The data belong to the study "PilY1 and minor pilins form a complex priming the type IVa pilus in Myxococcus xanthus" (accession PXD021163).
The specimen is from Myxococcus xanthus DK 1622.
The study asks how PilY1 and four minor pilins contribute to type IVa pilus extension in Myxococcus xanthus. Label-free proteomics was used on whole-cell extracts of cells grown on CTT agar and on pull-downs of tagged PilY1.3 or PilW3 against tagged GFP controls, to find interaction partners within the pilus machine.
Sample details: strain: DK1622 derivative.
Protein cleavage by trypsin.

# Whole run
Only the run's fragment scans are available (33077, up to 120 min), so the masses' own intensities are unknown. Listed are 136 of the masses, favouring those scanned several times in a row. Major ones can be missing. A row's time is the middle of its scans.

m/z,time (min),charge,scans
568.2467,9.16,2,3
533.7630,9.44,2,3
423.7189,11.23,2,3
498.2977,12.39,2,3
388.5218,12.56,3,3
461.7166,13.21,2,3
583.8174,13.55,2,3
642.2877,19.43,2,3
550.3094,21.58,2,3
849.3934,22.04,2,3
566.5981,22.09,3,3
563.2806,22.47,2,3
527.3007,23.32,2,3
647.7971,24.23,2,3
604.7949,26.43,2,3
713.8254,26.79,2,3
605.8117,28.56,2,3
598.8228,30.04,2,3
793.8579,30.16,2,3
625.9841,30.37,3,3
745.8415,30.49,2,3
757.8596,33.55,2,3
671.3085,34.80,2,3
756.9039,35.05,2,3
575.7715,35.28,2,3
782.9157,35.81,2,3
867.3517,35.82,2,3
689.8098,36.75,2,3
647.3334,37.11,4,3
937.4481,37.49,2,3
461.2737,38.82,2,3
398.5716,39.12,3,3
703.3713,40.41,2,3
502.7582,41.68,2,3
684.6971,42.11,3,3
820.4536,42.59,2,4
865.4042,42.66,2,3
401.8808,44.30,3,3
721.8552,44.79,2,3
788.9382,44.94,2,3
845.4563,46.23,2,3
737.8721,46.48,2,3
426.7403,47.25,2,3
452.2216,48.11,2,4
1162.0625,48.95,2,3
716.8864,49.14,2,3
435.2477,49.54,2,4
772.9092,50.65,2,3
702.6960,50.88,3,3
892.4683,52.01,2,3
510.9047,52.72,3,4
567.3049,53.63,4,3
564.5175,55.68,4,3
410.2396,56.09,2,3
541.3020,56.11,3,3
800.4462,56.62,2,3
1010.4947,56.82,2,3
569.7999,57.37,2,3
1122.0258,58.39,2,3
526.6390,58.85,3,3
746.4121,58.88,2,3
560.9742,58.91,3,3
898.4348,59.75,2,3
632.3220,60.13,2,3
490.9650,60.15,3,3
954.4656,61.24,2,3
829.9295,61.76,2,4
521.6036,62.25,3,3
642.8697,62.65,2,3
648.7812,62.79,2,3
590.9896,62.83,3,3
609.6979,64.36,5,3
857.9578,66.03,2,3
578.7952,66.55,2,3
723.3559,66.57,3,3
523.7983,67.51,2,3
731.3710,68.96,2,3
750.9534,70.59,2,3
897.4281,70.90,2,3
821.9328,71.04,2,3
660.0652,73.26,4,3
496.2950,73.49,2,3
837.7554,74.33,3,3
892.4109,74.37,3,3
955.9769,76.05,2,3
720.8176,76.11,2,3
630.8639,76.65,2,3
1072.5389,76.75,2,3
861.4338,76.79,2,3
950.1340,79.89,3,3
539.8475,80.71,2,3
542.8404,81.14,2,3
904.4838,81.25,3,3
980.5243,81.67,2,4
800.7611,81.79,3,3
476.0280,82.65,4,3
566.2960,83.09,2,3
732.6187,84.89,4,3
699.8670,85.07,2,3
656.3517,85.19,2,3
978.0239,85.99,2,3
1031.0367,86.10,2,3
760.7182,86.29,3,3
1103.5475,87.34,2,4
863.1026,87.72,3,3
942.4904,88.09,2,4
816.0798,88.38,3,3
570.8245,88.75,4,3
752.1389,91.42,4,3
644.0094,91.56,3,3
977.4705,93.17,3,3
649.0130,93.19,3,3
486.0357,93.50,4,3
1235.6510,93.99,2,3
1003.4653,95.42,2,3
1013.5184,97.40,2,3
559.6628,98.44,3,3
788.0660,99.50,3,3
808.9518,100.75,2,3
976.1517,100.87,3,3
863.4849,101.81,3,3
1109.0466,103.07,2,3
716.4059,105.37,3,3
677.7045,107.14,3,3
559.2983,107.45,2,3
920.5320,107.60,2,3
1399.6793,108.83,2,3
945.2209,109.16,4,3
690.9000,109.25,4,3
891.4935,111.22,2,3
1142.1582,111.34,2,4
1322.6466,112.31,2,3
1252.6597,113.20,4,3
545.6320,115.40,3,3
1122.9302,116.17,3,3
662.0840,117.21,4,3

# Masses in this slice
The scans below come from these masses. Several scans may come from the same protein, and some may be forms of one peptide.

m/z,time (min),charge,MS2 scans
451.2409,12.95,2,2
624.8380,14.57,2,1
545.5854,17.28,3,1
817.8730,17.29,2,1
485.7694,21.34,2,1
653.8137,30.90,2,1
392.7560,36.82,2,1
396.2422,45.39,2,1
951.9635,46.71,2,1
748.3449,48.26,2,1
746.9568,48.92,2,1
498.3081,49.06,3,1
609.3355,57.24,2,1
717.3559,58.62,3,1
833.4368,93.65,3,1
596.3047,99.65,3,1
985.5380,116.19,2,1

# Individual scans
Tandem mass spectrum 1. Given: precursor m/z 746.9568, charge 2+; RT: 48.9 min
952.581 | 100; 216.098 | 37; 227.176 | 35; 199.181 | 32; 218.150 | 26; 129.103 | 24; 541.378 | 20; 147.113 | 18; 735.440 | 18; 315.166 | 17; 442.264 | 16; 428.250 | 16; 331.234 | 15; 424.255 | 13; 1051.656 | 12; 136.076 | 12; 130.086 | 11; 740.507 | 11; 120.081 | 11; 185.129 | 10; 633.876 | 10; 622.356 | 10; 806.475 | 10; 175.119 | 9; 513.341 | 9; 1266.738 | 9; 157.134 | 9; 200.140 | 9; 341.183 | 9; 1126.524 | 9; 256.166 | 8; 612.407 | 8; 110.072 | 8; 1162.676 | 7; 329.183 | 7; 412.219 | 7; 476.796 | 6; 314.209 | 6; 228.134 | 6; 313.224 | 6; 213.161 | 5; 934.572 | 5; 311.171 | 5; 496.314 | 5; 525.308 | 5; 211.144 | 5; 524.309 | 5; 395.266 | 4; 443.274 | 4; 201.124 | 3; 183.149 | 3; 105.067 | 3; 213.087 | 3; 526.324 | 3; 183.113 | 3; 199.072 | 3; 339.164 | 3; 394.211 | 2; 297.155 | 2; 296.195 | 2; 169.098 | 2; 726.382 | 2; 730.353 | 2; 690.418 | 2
Interpretation: LLSQVPDKAPIIAK
Confidence: firm
Other candidates: none in contention
Ions assigned:
y1+	147.11
y2+	218.15
y3+	331.23
y5+	541.38
y6+	612.41
y7+	740.51
y9+	952.58
y9++	476.80
y10+	1051.66
y10++	526.32
y12+	1266.74
y12++	633.88
y13++	690.42
b2+	227.18
b3+	314.21
b4+	442.26
b10++	525.31
b11+	1162.68
y1-H2O+	129.10
y1-NH3+	130.09
y2-H2O+	200.14
y2-NH3+	201.12
y3-H2O+	313.22
y9-H2O+	934.57
b3-H2O+	296.20
b4-H2O+	424.26
b5-NH3+	524.31
a2+	199.18
int(IA-CO)	157.13
int(AP)	169.10
int(PI-CO)	183.15
int(IA)	185.13
int(PI)	211.14
int(PD)	213.09
int(SQ)	216.10
int(QV)	228.13
int(SQV-H2O)	297.16
int(LSQ-H2O)	311.17
int(SQV)	315.17
int(LSQ)	329.18
int(PDK)	341.18
int(APII)	395.27
int(SQVP)	412.22
int(LSQV)	428.25
int(PDKAPI)	622.36

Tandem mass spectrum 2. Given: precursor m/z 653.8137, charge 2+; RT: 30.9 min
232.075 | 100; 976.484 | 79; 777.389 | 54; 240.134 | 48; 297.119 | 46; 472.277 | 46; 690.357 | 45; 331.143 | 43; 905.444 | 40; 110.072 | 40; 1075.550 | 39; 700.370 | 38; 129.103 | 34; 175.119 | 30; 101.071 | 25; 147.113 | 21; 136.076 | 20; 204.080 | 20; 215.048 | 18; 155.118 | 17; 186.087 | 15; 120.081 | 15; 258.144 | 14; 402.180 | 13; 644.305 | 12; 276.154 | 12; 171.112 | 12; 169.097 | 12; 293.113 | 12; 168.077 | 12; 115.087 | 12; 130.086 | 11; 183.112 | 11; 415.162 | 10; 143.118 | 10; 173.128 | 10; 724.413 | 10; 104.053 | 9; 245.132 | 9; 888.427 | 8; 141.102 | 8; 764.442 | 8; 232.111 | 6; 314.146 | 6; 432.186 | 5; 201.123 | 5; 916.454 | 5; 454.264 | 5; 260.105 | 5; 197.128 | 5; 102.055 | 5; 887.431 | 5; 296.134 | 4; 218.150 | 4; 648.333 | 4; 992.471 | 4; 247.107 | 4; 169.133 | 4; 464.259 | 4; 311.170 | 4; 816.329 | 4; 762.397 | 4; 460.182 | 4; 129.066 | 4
Interpretation: AC[Carbamidomethyl]VAQSPEFAAR
Confidence: firm
Other candidates: none in contention
Ions assigned:
y1+	175.12
y4+	464.26
y6+	690.36
y7+	777.39
y8+	905.44
y9+	976.48
y10+	1075.55
b2+	232.08
b3+	331.14
b4+	402.18
y8-H2O+	887.43
y8-NH3+	888.43
a2+	204.08
int(VA-CO)	143.12
int(VA)	171.11
int(C[Carbamidomethyl]V-CO)	232.11
int(C[Carbamidomethyl]V)	260.11
imm Q	101.07
imm E	102.06
imm F	120.08

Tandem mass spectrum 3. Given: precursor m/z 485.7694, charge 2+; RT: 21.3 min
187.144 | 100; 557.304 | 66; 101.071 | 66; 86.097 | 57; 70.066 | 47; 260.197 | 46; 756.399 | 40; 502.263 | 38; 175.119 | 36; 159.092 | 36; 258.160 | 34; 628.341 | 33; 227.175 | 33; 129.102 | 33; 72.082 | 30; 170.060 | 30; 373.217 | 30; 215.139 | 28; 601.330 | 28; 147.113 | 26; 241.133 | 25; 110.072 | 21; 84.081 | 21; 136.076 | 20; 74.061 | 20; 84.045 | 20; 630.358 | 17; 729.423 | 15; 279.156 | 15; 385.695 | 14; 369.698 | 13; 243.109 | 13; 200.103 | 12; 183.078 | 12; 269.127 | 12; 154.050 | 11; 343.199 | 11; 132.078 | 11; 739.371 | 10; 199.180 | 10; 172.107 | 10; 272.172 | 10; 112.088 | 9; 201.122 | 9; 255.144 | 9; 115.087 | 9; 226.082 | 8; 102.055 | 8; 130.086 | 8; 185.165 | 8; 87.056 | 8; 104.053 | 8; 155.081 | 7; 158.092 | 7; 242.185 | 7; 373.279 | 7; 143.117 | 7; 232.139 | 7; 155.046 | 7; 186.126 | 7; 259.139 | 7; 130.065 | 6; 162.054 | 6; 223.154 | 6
Interpretation: TLQAPSTPR
Confidence: firm
Other candidates: none in contention
Ions assigned:
y1+	175.12
y2+	272.17
y3+	373.22
y5+	557.30
y5++	279.16
y6+	628.34
y7+	756.40
b2+	215.14
b3+	343.20
y1-NH3+	158.09
y2-NH3+	255.14
y7-NH3+	739.37
y7-H2O++	369.70
a1+	74.06
a2+	187.14
int(QA-CO)	172.11
int(QA)	200.10
imm P	70.07
imm Q-NH3	84.05
imm L/I	86.10
imm Q	101.07
imm R-NH3	112.09

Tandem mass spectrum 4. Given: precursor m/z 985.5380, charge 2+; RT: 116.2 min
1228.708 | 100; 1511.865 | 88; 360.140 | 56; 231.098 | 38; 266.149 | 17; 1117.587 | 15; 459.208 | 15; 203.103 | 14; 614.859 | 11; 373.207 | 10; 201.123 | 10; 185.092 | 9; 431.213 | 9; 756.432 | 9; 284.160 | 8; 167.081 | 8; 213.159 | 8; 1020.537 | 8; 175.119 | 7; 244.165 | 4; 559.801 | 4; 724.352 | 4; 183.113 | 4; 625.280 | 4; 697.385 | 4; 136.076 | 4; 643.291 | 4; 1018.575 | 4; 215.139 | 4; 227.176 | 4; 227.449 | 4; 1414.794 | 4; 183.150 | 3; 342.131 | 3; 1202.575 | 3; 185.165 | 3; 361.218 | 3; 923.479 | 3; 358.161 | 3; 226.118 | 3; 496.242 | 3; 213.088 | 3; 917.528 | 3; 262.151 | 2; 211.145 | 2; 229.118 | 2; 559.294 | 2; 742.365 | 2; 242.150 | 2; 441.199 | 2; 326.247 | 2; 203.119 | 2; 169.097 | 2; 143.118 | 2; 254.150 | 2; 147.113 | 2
Interpretation: TEEVPSVPLTQMIALVSR
Confidence: firm
Other candidates: none in contention
Ions assigned:
y1+	175.12
y2+	262.15
y3+	361.22
y8+	917.53
y9+	1018.58
y11+	1228.71
y11++	614.86
y13+	1414.79
y14+	1511.87
y14++	756.43
b2+	231.10
b3+	360.14
b4+	459.21
b6+	643.29
b7+	742.37
b2-H2O+	213.09
b3-H2O+	342.13
b4-H2O+	441.20
b6-H2O+	625.28
b7-H2O+	724.35
a2+	203.10
a4+	431.21
int(PS-H2O)	167.08
int(PL-CO)	183.15
int(PS)	185.09
int(LV-CO)	185.17
int(EV-CO)	201.12
int(PL)	211.15
int(LV)	213.16
int(LT)	215.14
int(EV)	229.12
int(VPS-H2O)	266.15
int(VPS)	284.16
int(EEV)	358.16

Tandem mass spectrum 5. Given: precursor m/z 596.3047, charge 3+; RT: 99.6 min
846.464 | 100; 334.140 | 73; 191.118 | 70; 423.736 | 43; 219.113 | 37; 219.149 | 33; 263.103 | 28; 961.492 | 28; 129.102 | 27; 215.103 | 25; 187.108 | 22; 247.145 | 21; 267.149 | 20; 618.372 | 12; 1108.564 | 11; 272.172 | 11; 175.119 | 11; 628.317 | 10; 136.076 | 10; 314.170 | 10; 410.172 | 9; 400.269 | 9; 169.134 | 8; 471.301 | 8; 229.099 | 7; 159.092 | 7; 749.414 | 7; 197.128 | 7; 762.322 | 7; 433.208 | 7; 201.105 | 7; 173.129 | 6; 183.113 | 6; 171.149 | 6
Interpretation: AFDVVFFDPMFAKPR
Confidence: firm
Other candidates: none in contention
Ions assigned:
y1+	175.12
y2+	272.17
y3+	400.27
y4+	471.30
y5+	618.37
y6+	749.41
y7+	846.46
y7++	423.74
y8+	961.49
y9+	1108.56
y10++	628.32
b2+	219.11
b3+	334.14
b4+	433.21
b2-H2O+	201.11
a2+	191.12
int(DV-CO)	187.11
int(DV)	215.10
int(VF-CO)	219.15
int(PM)	229.10
int(VF)	247.15
int(FD)	263.10
int(DVV)	314.17
int(FFD)	410.17

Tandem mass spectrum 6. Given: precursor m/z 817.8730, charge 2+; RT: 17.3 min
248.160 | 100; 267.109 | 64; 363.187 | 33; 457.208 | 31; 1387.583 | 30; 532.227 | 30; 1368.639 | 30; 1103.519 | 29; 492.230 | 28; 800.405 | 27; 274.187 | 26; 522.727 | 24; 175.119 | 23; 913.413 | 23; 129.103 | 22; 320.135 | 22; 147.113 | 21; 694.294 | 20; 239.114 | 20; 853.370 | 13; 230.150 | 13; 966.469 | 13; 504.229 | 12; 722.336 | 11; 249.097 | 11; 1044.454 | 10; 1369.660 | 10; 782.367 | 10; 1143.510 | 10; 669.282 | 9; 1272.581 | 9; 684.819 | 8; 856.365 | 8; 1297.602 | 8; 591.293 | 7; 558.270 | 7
Interpretation: HEAGHHLMMVEDTK
Confidence: firm
Other candidates: none in contention
Ions assigned:
y1+	147.11
y2+	248.16
y3+	363.19
y4+	492.23
y5+	591.29
y6+	722.34
y7+	853.37
y8+	966.47
y9+	1103.52
y11+	1297.60
y12+	1368.64
y12++	684.82
b2+	267.11
b5+	532.23
b6+	669.28
b7+	782.37
b8+	913.41
b8++	457.21
b9+	1044.45
b9++	522.73
b10+	1143.51
b12+	1387.58
b12++	694.29
y1-H2O+	129.10
y2-H2O+	230.15
b2-H2O+	249.10
b3-H2O+	320.14
a2+	239.11
a5+	504.23

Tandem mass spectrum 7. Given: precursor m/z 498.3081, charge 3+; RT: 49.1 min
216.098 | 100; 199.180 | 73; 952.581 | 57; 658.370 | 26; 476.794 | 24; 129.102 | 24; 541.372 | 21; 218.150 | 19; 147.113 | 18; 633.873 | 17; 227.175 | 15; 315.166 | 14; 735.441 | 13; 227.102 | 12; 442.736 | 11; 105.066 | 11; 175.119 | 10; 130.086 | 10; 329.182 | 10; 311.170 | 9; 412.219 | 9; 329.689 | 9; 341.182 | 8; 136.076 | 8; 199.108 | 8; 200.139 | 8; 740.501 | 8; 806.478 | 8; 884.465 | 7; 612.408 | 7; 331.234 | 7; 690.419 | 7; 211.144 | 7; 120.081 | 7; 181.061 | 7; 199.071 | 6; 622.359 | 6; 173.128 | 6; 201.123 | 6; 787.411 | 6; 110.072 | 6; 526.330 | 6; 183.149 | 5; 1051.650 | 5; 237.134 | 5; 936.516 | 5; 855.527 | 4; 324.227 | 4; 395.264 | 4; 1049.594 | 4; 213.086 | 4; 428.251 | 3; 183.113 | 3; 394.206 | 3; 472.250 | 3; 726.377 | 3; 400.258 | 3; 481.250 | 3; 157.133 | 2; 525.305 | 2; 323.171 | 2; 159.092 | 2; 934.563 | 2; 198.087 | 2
Same neutral mass as scan 1, at another charge and at about the same time. Shared peaks include scan 1's y6+, y7+, y9+, y9++, y10+, y10++, y12++ and y13++.
Interpretation: LLSQVPDKAPIIAK
Confidence: firm
Other candidates: none in contention
Ions assigned:
y1+	147.11
y2+	218.15
y3+	331.23
y5+	541.37
y6+	612.41
y7+	740.50
y8+	855.53
y9+	952.58
y9++	476.79
y10+	1051.65
y10++	526.33
y12++	633.87
y13++	690.42
b2+	227.18
b10+	1049.59
b10++	525.31
y1-H2O+	129.10
y1-NH3+	130.09
y2-H2O+	200.14
y2-NH3+	201.12
y9-H2O+	934.56
a2+	199.18
int(PI-CO)	183.15
int(SQ-H2O)	198.09
int(PI)	211.14
int(PD)	213.09
int(SQ)	216.10
int(LSQ-H2O)	311.17
int(SQV)	315.17
int(PII)	324.23
int(LSQ)	329.18
int(PDK)	341.18
int(APII)	395.26
int(SQVP)	412.22
int(LSQV)	428.25
int(PDKAPI)	622.36

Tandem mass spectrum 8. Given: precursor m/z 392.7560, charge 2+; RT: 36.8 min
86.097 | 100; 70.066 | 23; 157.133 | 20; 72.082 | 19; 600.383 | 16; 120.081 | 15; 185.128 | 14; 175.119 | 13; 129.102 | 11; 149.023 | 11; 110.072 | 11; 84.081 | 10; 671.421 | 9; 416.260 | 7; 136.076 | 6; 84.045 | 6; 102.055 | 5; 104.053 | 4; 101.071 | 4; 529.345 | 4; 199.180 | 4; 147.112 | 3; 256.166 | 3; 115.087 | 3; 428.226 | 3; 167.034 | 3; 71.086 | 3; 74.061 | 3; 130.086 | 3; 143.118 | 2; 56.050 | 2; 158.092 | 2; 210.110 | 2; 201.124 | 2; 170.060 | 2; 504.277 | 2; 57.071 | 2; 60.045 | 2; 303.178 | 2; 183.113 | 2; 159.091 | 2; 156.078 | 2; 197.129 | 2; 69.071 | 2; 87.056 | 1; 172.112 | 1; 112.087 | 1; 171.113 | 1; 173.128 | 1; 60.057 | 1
Interpretation: LAALLQR
Confidence: firm
Other candidates: none in contention
Ions assigned:
y1+	175.12
y2+	303.18
y3+	416.26
y4+	529.35
y5+	600.38
y6+	671.42
b2+	185.13
b3+	256.17
y1-NH3+	158.09
a2+	157.13
imm Q-NH3	84.05
imm L/I	86.10
imm Q	101.07
imm R-NH3	112.09

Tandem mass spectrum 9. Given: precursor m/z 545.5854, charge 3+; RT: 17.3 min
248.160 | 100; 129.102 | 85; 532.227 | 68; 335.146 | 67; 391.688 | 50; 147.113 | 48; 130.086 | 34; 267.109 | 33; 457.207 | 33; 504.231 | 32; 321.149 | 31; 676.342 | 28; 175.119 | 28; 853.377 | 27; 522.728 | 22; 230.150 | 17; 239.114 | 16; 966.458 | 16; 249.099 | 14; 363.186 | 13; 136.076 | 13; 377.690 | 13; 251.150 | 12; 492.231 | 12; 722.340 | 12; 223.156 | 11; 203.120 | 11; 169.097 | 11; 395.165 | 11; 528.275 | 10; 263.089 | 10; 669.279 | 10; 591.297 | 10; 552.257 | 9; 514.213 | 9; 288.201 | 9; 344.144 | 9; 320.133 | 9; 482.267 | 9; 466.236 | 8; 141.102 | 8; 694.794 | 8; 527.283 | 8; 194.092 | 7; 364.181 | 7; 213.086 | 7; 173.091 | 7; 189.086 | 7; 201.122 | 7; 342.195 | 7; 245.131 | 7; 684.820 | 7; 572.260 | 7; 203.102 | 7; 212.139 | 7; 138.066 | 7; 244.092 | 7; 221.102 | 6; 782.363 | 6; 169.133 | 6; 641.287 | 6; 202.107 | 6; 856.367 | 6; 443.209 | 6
The same neutral mass as scan 6, at another charge and at about the same time. The peaks in common include scan 6's y2+, y3+, y4+, y5+, y6+, y7+, y8+ and y12++.
Interpretation: HEAGHHLMMVEDTK
Confidence: firm
Other candidates: none in contention
Ions assigned:
y1+	147.11
y2+	248.16
y3+	363.19
y4+	492.23
y5+	591.30
y6+	722.34
y7+	853.38
y8+	966.46
y9++	552.26
y12++	684.82
b2+	267.11
b4+	395.17
b5+	532.23
b6+	669.28
b6++	335.15
b7+	782.36
b7++	391.69
b8++	457.21
b9++	522.73
b10++	572.26
y1-H2O+	129.10
y1-NH3+	130.09
y2-H2O+	230.15
y3-H2O++	173.09
b2-H2O+	249.10
b3-H2O+	320.13
b5-H2O+	514.21
a2+	239.11
a5+	504.23
a6+	641.29
int(HL-CO)	223.16
int(LM)	245.13
int(HL)	251.15
int(MM)	263.09
int(VED)	344.14

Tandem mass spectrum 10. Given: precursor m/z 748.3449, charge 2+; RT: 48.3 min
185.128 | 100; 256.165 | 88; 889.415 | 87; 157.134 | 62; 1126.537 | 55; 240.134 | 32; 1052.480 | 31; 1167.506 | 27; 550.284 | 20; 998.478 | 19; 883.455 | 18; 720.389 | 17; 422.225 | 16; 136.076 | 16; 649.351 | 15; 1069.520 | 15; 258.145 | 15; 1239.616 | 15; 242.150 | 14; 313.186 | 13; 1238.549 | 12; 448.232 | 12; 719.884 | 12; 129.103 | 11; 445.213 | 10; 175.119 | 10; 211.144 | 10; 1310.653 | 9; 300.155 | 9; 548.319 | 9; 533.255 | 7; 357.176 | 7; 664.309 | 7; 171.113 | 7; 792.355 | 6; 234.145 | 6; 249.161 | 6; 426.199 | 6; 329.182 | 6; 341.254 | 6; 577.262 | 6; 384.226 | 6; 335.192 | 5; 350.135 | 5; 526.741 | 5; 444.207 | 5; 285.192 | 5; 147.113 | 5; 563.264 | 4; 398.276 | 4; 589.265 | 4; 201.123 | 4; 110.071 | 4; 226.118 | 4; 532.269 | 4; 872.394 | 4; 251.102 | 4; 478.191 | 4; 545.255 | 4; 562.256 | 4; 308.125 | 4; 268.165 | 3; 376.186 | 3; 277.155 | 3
Interpretation: GSLADYPQTDWSR
Confidence: firm
Other candidates: none in contention
Ions assigned:
y1+	175.12
y3+	448.23
y4+	563.26
y5+	664.31
y6+	792.36
y7+	889.42
y7++	445.21
y8+	1052.48
y8++	526.74
y9+	1167.51
y10+	1238.55
b3+	258.15
b4+	329.18
b5+	444.21
y4-H2O+	545.26
y7-NH3+	872.39
b3-H2O+	240.13
b5-H2O+	426.20
b6-H2O+	589.27
int(LAD)	300.16
int(ADY)	350.14
imm Y	136.08
Likely co-fragmented peptide: ALALGADYAVQSTSK (2+), giving y1+ 147.11, b2+ 185.13, y2+ 234.15, b3+ 256.17, y3+ 335.19, y4+ 422.23, y5+ 550.28, y6+ 649.35, y7+ 720.39, y8+ 883.46, y9+ 998.48, y10+ 1069.52, y11+ 1126.54, y12+ 1239.62, y13+ 1310.65

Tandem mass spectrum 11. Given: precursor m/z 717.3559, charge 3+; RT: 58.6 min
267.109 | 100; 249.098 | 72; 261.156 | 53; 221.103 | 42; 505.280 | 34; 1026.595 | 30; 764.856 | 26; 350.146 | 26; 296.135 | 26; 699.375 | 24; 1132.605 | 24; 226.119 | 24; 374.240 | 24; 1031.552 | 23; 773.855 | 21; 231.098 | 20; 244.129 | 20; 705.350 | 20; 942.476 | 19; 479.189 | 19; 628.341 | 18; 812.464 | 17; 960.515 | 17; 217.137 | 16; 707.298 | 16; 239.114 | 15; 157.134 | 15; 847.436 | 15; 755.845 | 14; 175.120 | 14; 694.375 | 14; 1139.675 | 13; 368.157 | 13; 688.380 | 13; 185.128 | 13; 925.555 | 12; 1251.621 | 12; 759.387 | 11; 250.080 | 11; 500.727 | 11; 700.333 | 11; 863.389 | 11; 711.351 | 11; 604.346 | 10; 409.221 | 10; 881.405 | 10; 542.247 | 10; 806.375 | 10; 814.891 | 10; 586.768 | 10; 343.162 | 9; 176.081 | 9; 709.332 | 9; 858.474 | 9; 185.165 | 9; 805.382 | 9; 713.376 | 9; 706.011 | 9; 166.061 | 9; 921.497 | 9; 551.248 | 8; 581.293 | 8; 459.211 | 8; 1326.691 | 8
Interpretation: EHTEIDVGHTALNEVMLNK
Confidence: firm
Other candidates: none in contention
Ions assigned:
y2+	261.16
y3+	374.24
y4+	505.28
y5+	604.35
y7+	847.44
y8+	960.52
y9+	1031.55
y10+	1132.61
y12+	1326.69
y13++	713.38
y17++	942.48
b2+	267.11
b3+	368.16
b4++	249.10
b8+	881.41
b13++	709.33
b14++	773.86
y2-NH3+	244.13
b3-H2O+	350.15
b4-H2O+	479.19
b6-H2O+	707.30
b7-H2O+	806.38
b8-H2O+	863.39
b9-H2O++	500.73
b10-H2O++	551.25
b11-H2O++	586.77
b13-H2O++	700.33
b14-H2O++	764.86
b15-NH3++	814.89
a2+	239.11
precursor-H2O+++	711.35
int(AL-CO)	157.13
int(AL)	185.13
int(TE)	231.10
int(GHT)	296.14
int(NEV)	343.16
int(TEID)	459.21

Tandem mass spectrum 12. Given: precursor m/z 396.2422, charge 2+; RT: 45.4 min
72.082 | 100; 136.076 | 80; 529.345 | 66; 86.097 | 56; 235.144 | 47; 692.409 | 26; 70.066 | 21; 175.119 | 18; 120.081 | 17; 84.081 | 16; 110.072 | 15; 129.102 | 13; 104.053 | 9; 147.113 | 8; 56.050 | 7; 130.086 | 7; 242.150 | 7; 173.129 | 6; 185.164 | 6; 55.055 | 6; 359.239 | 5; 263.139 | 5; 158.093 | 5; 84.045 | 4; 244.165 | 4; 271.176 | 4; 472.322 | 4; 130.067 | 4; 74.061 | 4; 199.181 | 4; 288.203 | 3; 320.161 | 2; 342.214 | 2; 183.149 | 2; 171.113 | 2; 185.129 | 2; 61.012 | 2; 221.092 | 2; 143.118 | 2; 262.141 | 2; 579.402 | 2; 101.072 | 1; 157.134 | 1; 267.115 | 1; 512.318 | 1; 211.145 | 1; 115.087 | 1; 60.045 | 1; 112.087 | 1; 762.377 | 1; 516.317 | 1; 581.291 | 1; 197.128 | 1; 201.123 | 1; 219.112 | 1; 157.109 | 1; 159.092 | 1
Interpretation: VYGLALR
Confidence: firm
Other candidates: none in contention
Ions assigned:
y1+	175.12
y2+	288.20
y3+	359.24
y4+	472.32
y5+	529.35
y6+	692.41
b2+	263.14
b3+	320.16
y1-H2O+	157.11
y1-NH3+	158.09
y2-NH3+	271.18
y3-NH3+	342.21
y5-NH3+	512.32
a2+	235.14
int(GL-CO)	143.12
int(LA-CO)	157.13
int(GL)	171.11
int(LA)	185.13
int(YG)	221.09
int(GLA)	242.15
imm V	72.08
imm L/I	86.10
imm R-NH3	112.09
imm Y	136.08

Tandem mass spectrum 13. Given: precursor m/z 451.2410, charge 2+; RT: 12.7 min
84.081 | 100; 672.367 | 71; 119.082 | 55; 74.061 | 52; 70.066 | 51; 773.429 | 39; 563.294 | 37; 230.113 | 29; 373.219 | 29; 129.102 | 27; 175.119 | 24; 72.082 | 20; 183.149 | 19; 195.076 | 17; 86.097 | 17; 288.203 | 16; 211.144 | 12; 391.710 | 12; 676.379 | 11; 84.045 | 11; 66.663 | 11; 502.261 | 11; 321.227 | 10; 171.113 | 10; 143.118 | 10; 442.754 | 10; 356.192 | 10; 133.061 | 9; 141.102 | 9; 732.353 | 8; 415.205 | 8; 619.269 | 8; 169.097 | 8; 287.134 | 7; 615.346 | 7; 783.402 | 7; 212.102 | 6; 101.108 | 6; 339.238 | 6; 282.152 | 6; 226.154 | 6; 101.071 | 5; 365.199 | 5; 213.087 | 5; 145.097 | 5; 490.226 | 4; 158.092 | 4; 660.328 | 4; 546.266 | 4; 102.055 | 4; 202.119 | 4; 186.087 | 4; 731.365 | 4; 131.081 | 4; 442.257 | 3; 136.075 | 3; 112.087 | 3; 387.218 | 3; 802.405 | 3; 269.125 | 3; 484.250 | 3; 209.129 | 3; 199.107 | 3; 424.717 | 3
Interpretation: TQGLEPTR
Confidence: good
Other candidates: none in contention
Ions assigned:
y1+	175.12
y3+	373.22
y4+	502.26
y5+	615.35
y6+	672.37
b2+	230.11
b3+	287.13
y1-NH3+	158.09
y3-NH3+	356.19
y4-H2O+	484.25
y7-NH3+	783.40
y7-H2O++	391.71
b2-H2O+	212.10
b2-NH3+	213.09
b3-H2O+	269.13
a1+	74.06
a2+	202.12
imm P	70.07
imm E-H2O	84.05
imm L/I	86.10
imm Q	101.07
imm E	102.06
imm R-NH3	112.09

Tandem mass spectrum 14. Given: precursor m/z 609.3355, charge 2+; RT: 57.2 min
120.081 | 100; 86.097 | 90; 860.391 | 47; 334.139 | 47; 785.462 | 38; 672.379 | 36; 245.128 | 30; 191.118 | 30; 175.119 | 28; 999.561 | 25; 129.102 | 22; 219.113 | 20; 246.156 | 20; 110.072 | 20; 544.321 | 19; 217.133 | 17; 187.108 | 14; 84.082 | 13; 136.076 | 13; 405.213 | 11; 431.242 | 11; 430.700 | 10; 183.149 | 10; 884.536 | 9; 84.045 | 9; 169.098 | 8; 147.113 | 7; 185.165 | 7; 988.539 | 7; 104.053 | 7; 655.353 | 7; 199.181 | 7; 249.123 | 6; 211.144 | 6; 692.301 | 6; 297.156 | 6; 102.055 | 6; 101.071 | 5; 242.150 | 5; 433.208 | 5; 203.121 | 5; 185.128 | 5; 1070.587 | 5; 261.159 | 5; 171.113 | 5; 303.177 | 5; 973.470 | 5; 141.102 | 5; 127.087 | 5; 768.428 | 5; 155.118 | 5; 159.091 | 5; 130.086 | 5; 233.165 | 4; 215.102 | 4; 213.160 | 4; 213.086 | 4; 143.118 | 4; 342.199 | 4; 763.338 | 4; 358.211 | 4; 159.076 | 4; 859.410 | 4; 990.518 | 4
Interpretation: FADVLQLQQR
Confidence: firm
Other candidates: none in contention
Ions assigned:
y1+	175.12
y2+	303.18
y3+	431.24
y4+	544.32
y5+	672.38
y6+	785.46
y7+	884.54
y8+	999.56
y9+	1070.59
b2+	219.11
b3+	334.14
b4+	433.21
y5-NH3+	655.35
y6-NH3+	768.43
a2+	191.12
a4+	405.21
int(VL-CO)	185.17
int(DV-CO)	187.11
int(VL)	213.16
int(DV)	215.10
int(LQ)	242.15
imm Q-NH3	84.05
imm L/I	86.10
imm Q	101.07
imm F	120.08

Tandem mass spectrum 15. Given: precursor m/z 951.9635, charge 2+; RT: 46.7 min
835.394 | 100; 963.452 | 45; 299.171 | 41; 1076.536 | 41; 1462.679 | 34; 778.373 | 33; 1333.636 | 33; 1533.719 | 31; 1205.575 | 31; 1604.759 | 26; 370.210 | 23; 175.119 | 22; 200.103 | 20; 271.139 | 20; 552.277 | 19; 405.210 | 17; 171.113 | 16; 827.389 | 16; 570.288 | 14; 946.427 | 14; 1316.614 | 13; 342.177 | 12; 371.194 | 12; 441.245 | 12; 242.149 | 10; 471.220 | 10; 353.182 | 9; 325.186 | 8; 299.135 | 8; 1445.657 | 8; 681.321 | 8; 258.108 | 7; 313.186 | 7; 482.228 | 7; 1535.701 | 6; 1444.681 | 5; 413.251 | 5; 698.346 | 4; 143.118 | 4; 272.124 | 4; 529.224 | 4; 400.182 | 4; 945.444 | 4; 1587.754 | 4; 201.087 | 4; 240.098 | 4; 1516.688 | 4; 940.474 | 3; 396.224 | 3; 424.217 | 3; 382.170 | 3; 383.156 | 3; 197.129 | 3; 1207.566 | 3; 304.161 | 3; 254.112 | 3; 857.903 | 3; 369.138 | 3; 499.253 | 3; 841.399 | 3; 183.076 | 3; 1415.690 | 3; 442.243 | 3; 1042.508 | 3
Interpretation: VAQAAEQELQGPEFTER
Confidence: firm
Other candidates: none in contention
Ions assigned:
y1+	175.12
y2+	304.16
y3+	405.21
y4+	552.28
y5+	681.32
y6+	778.37
y7+	835.39
y8+	963.45
y8++	482.23
y9+	1076.54
y10+	1205.58
y11+	1333.64
y12+	1462.68
y13+	1533.72
y14+	1604.76
b2+	171.11
b3+	299.17
b4+	370.21
b5+	441.25
b6+	570.29
b7+	698.35
b8+	827.39
b9+	940.47
y8-H2O+	945.44
y8-NH3+	946.43
y11-NH3+	1316.61
y12-H2O+	1444.68
y12-NH3+	1445.66
y13-NH3+	1516.69
y15-H2O++	857.90
b4-NH3+	353.18
b5-NH3+	424.22
a2+	143.12
a5+	413.25
int(AE-H2O)	183.08
int(AQ)	200.10
int(AE)	201.09
int(EQ-H2O)	240.10
int(LQ)	242.15
int(AAE-H2O)	254.11
int(EQ)	258.11
int(AQA)	271.14
int(AAE)	272.12
int(AQAA)	342.18
int(QEL)	371.19
int(LQGP)	396.22
int(QAAE)	400.18
int(QELQ)	499.25

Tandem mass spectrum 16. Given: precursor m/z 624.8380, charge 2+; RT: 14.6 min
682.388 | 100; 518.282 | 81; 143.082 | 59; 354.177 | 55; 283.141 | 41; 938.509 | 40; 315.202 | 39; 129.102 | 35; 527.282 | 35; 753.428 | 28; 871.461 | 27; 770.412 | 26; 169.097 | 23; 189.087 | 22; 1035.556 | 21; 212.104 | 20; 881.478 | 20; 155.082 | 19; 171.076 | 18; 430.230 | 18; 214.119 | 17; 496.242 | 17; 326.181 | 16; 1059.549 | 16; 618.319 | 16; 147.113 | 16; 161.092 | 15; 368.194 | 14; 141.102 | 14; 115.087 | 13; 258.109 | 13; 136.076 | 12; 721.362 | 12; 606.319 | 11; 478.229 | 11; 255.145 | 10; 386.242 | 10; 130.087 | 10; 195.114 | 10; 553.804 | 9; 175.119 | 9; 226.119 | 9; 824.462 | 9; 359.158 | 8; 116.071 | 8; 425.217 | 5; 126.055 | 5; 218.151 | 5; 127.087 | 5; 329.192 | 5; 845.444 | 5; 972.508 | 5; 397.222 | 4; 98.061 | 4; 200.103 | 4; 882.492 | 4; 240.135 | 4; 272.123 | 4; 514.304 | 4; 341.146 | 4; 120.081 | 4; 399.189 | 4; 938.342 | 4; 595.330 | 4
Interpretation: AAAPGGAAPAGAAPAK
Confidence: firm
Other candidates: none in contention
Ions assigned:
y1+	147.11
y2+	218.15
y3+	315.20
y4+	386.24
y6+	514.30
y8+	682.39
y9+	753.43
y10+	824.46
y11+	881.48
y12+	938.51
y13+	1035.56
y13++	518.28
y14++	553.80
b2+	143.08
b3+	214.12
b5+	368.19
b6+	425.22
y1-H2O+	129.10
y1-NH3+	130.09
a2+	115.09
a6+	397.22
int(PG-CO)	127.09
int(AP-CO)	141.10
int(PG)	155.08
int(AP)	169.10
int(GAA)	200.10
int(PGG)	212.10
int(APG)	226.12
int(AAP)	240.14
int(APGG)	283.14
int(PGGAA)	354.18
Likely co-fragmented peptide: STSTTSPSAVGPR (2+), giving y1+ 175.12, b2+ 189.09, y3+ 329.19, y8+ 770.41, y9+ 871.46, y10+ 972.51, y11+ 1059.55

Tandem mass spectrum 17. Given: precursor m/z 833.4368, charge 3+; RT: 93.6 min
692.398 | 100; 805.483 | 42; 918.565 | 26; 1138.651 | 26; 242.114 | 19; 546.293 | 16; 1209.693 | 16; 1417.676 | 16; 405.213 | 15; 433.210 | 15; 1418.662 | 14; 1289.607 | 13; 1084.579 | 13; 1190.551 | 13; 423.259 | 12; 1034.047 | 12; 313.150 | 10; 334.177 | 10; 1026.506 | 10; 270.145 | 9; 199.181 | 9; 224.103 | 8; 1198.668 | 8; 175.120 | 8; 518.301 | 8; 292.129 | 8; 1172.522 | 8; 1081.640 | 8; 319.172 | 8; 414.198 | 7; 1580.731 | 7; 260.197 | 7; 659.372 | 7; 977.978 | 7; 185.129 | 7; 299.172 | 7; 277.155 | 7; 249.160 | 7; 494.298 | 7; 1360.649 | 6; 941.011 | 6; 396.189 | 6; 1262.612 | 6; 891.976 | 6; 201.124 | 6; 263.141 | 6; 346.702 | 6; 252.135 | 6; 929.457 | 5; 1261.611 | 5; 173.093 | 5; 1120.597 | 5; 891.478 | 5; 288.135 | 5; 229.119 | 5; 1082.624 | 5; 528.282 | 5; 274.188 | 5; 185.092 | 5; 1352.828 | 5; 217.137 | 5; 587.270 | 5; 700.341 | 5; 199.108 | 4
Interpretation: GTTATWVDRDSVAGYLLPTAYLK
Confidence: firm
Other candidates: none in contention
Ions assigned:
y2+	260.20
y3+	423.26
y4+	494.30
y6+	692.40
y6++	346.70
y7+	805.48
y8+	918.57
y9+	1081.64
y10+	1138.65
y11+	1209.69
y16++	891.48
y17++	941.01
y18++	1034.05
y19++	1084.58
b11+	1190.55
b12+	1289.61
b13+	1360.65
b14+	1417.68
b15+	1580.73
b3-H2O+	242.11
b4-H2O+	313.15
b5-H2O+	414.20
b11-H2O+	1172.52
b11-NH3++	587.27
b14-H2O++	700.34
a12+	1261.61
int(TA)	173.09
int(PT)	199.11
int(YL-CO)	249.16
int(PTA-H2O)	252.14
int(PTA)	270.15
int(YL)	277.16
int(TW)	288.14
int(AGY)	292.13
int(GYL)	334.18
int(AGYL)	405.21
int(PTAY)	433.21
int(PTAYL)	546.29
y16++ M+1	891.98
a12+ M+1	1262.61

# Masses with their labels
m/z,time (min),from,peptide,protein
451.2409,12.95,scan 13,TQGLEPTR,Phosphonate-binding protein (Q1CZR0)
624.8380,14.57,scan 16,AAAPGGAAPAGAAPAK,Uncharacterized protein (Q1D9L3)
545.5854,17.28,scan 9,HEAGHHLMMVEDTK,Iron-containing redox enzyme family protein (Q1D6J5)
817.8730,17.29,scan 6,HEAGHHLMMVEDTK,Iron-containing redox enzyme family protein (Q1D6J5)
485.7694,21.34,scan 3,TLQAPSTPR,Phosphonate-binding protein (Q1CZR0)
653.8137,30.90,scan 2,AC[Carbamidomethyl]VAQSPEFAAR,Uncharacterized protein (Q1D9L3)
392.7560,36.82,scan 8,LAALLQR,Uncharacterized protein (Q1D9L3)
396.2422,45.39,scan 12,VYGLALR,"RNA polymerase sigma-70 factor, ECF subfamily (Q1CYD9)"
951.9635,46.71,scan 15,VAQAAEQELQGPEFTER,"RNA polymerase sigma-70 factor, ECF subfamily (Q1CYD9)"
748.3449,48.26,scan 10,GSLADYPQTDWSR,"RNA polymerase sigma-70 factor, ECF subfamily (Q1CYD9)"
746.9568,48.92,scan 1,LLSQVPDKAPIIAK,Iron-containing redox enzyme family protein (Q1D6J5)
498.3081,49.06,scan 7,LLSQVPDKAPIIAK,Iron-containing redox enzyme family protein (Q1D6J5)
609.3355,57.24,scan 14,FADVLQLQQR,Uncharacterized protein (Q1D9L3)
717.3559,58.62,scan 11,EHTEIDVGHTALNEVMLNK,Iron-containing redox enzyme family protein (Q1D6J5)
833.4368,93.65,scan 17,GTTATWVDRDSVAGYLLPTAYLK,Phosphonate-binding protein (Q1CZR0)
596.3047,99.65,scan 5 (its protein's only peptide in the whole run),AFDVVFFDPMFAKPR,Protein-L-isoD(D-D) O-methyltransferase (Q1D630) (rests on one peptide)
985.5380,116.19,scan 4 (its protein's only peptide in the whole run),TEEVPSVPLTQMIALVSR,Serine/threonine protein kinase (Q1D3X5) (rests on one peptide)

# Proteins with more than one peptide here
- Scans 1, 6, 7, 9 and 11: 3 peptides of Iron-containing redox enzyme family protein (MXAN_3534, Q1D6J5). These scans cover residues 89-102 and 188-220 of its 250 residues.
- Scans 2, 8, 14 and 16: 4 peptides of Uncharacterized protein (MXAN_2440, Q1D9L3). These scans cover residues 84-90, 156-165, 251-262 and 348-363 of its 740 residues.
- Scans 3, 13 and 17: 3 peptides of Phosphonate-binding protein (MXAN_5978, Q1CZR0). These scans cover residues 2-10 and 116-146 of its 274 residues.
- Scans 10, 12 and 15: 3 peptides of RNA polymerase sigma-70 factor, ECF subfamily (MXAN_6461, Q1CYD9). These scans cover residues 49-55 and 108-137 of its 217 residues.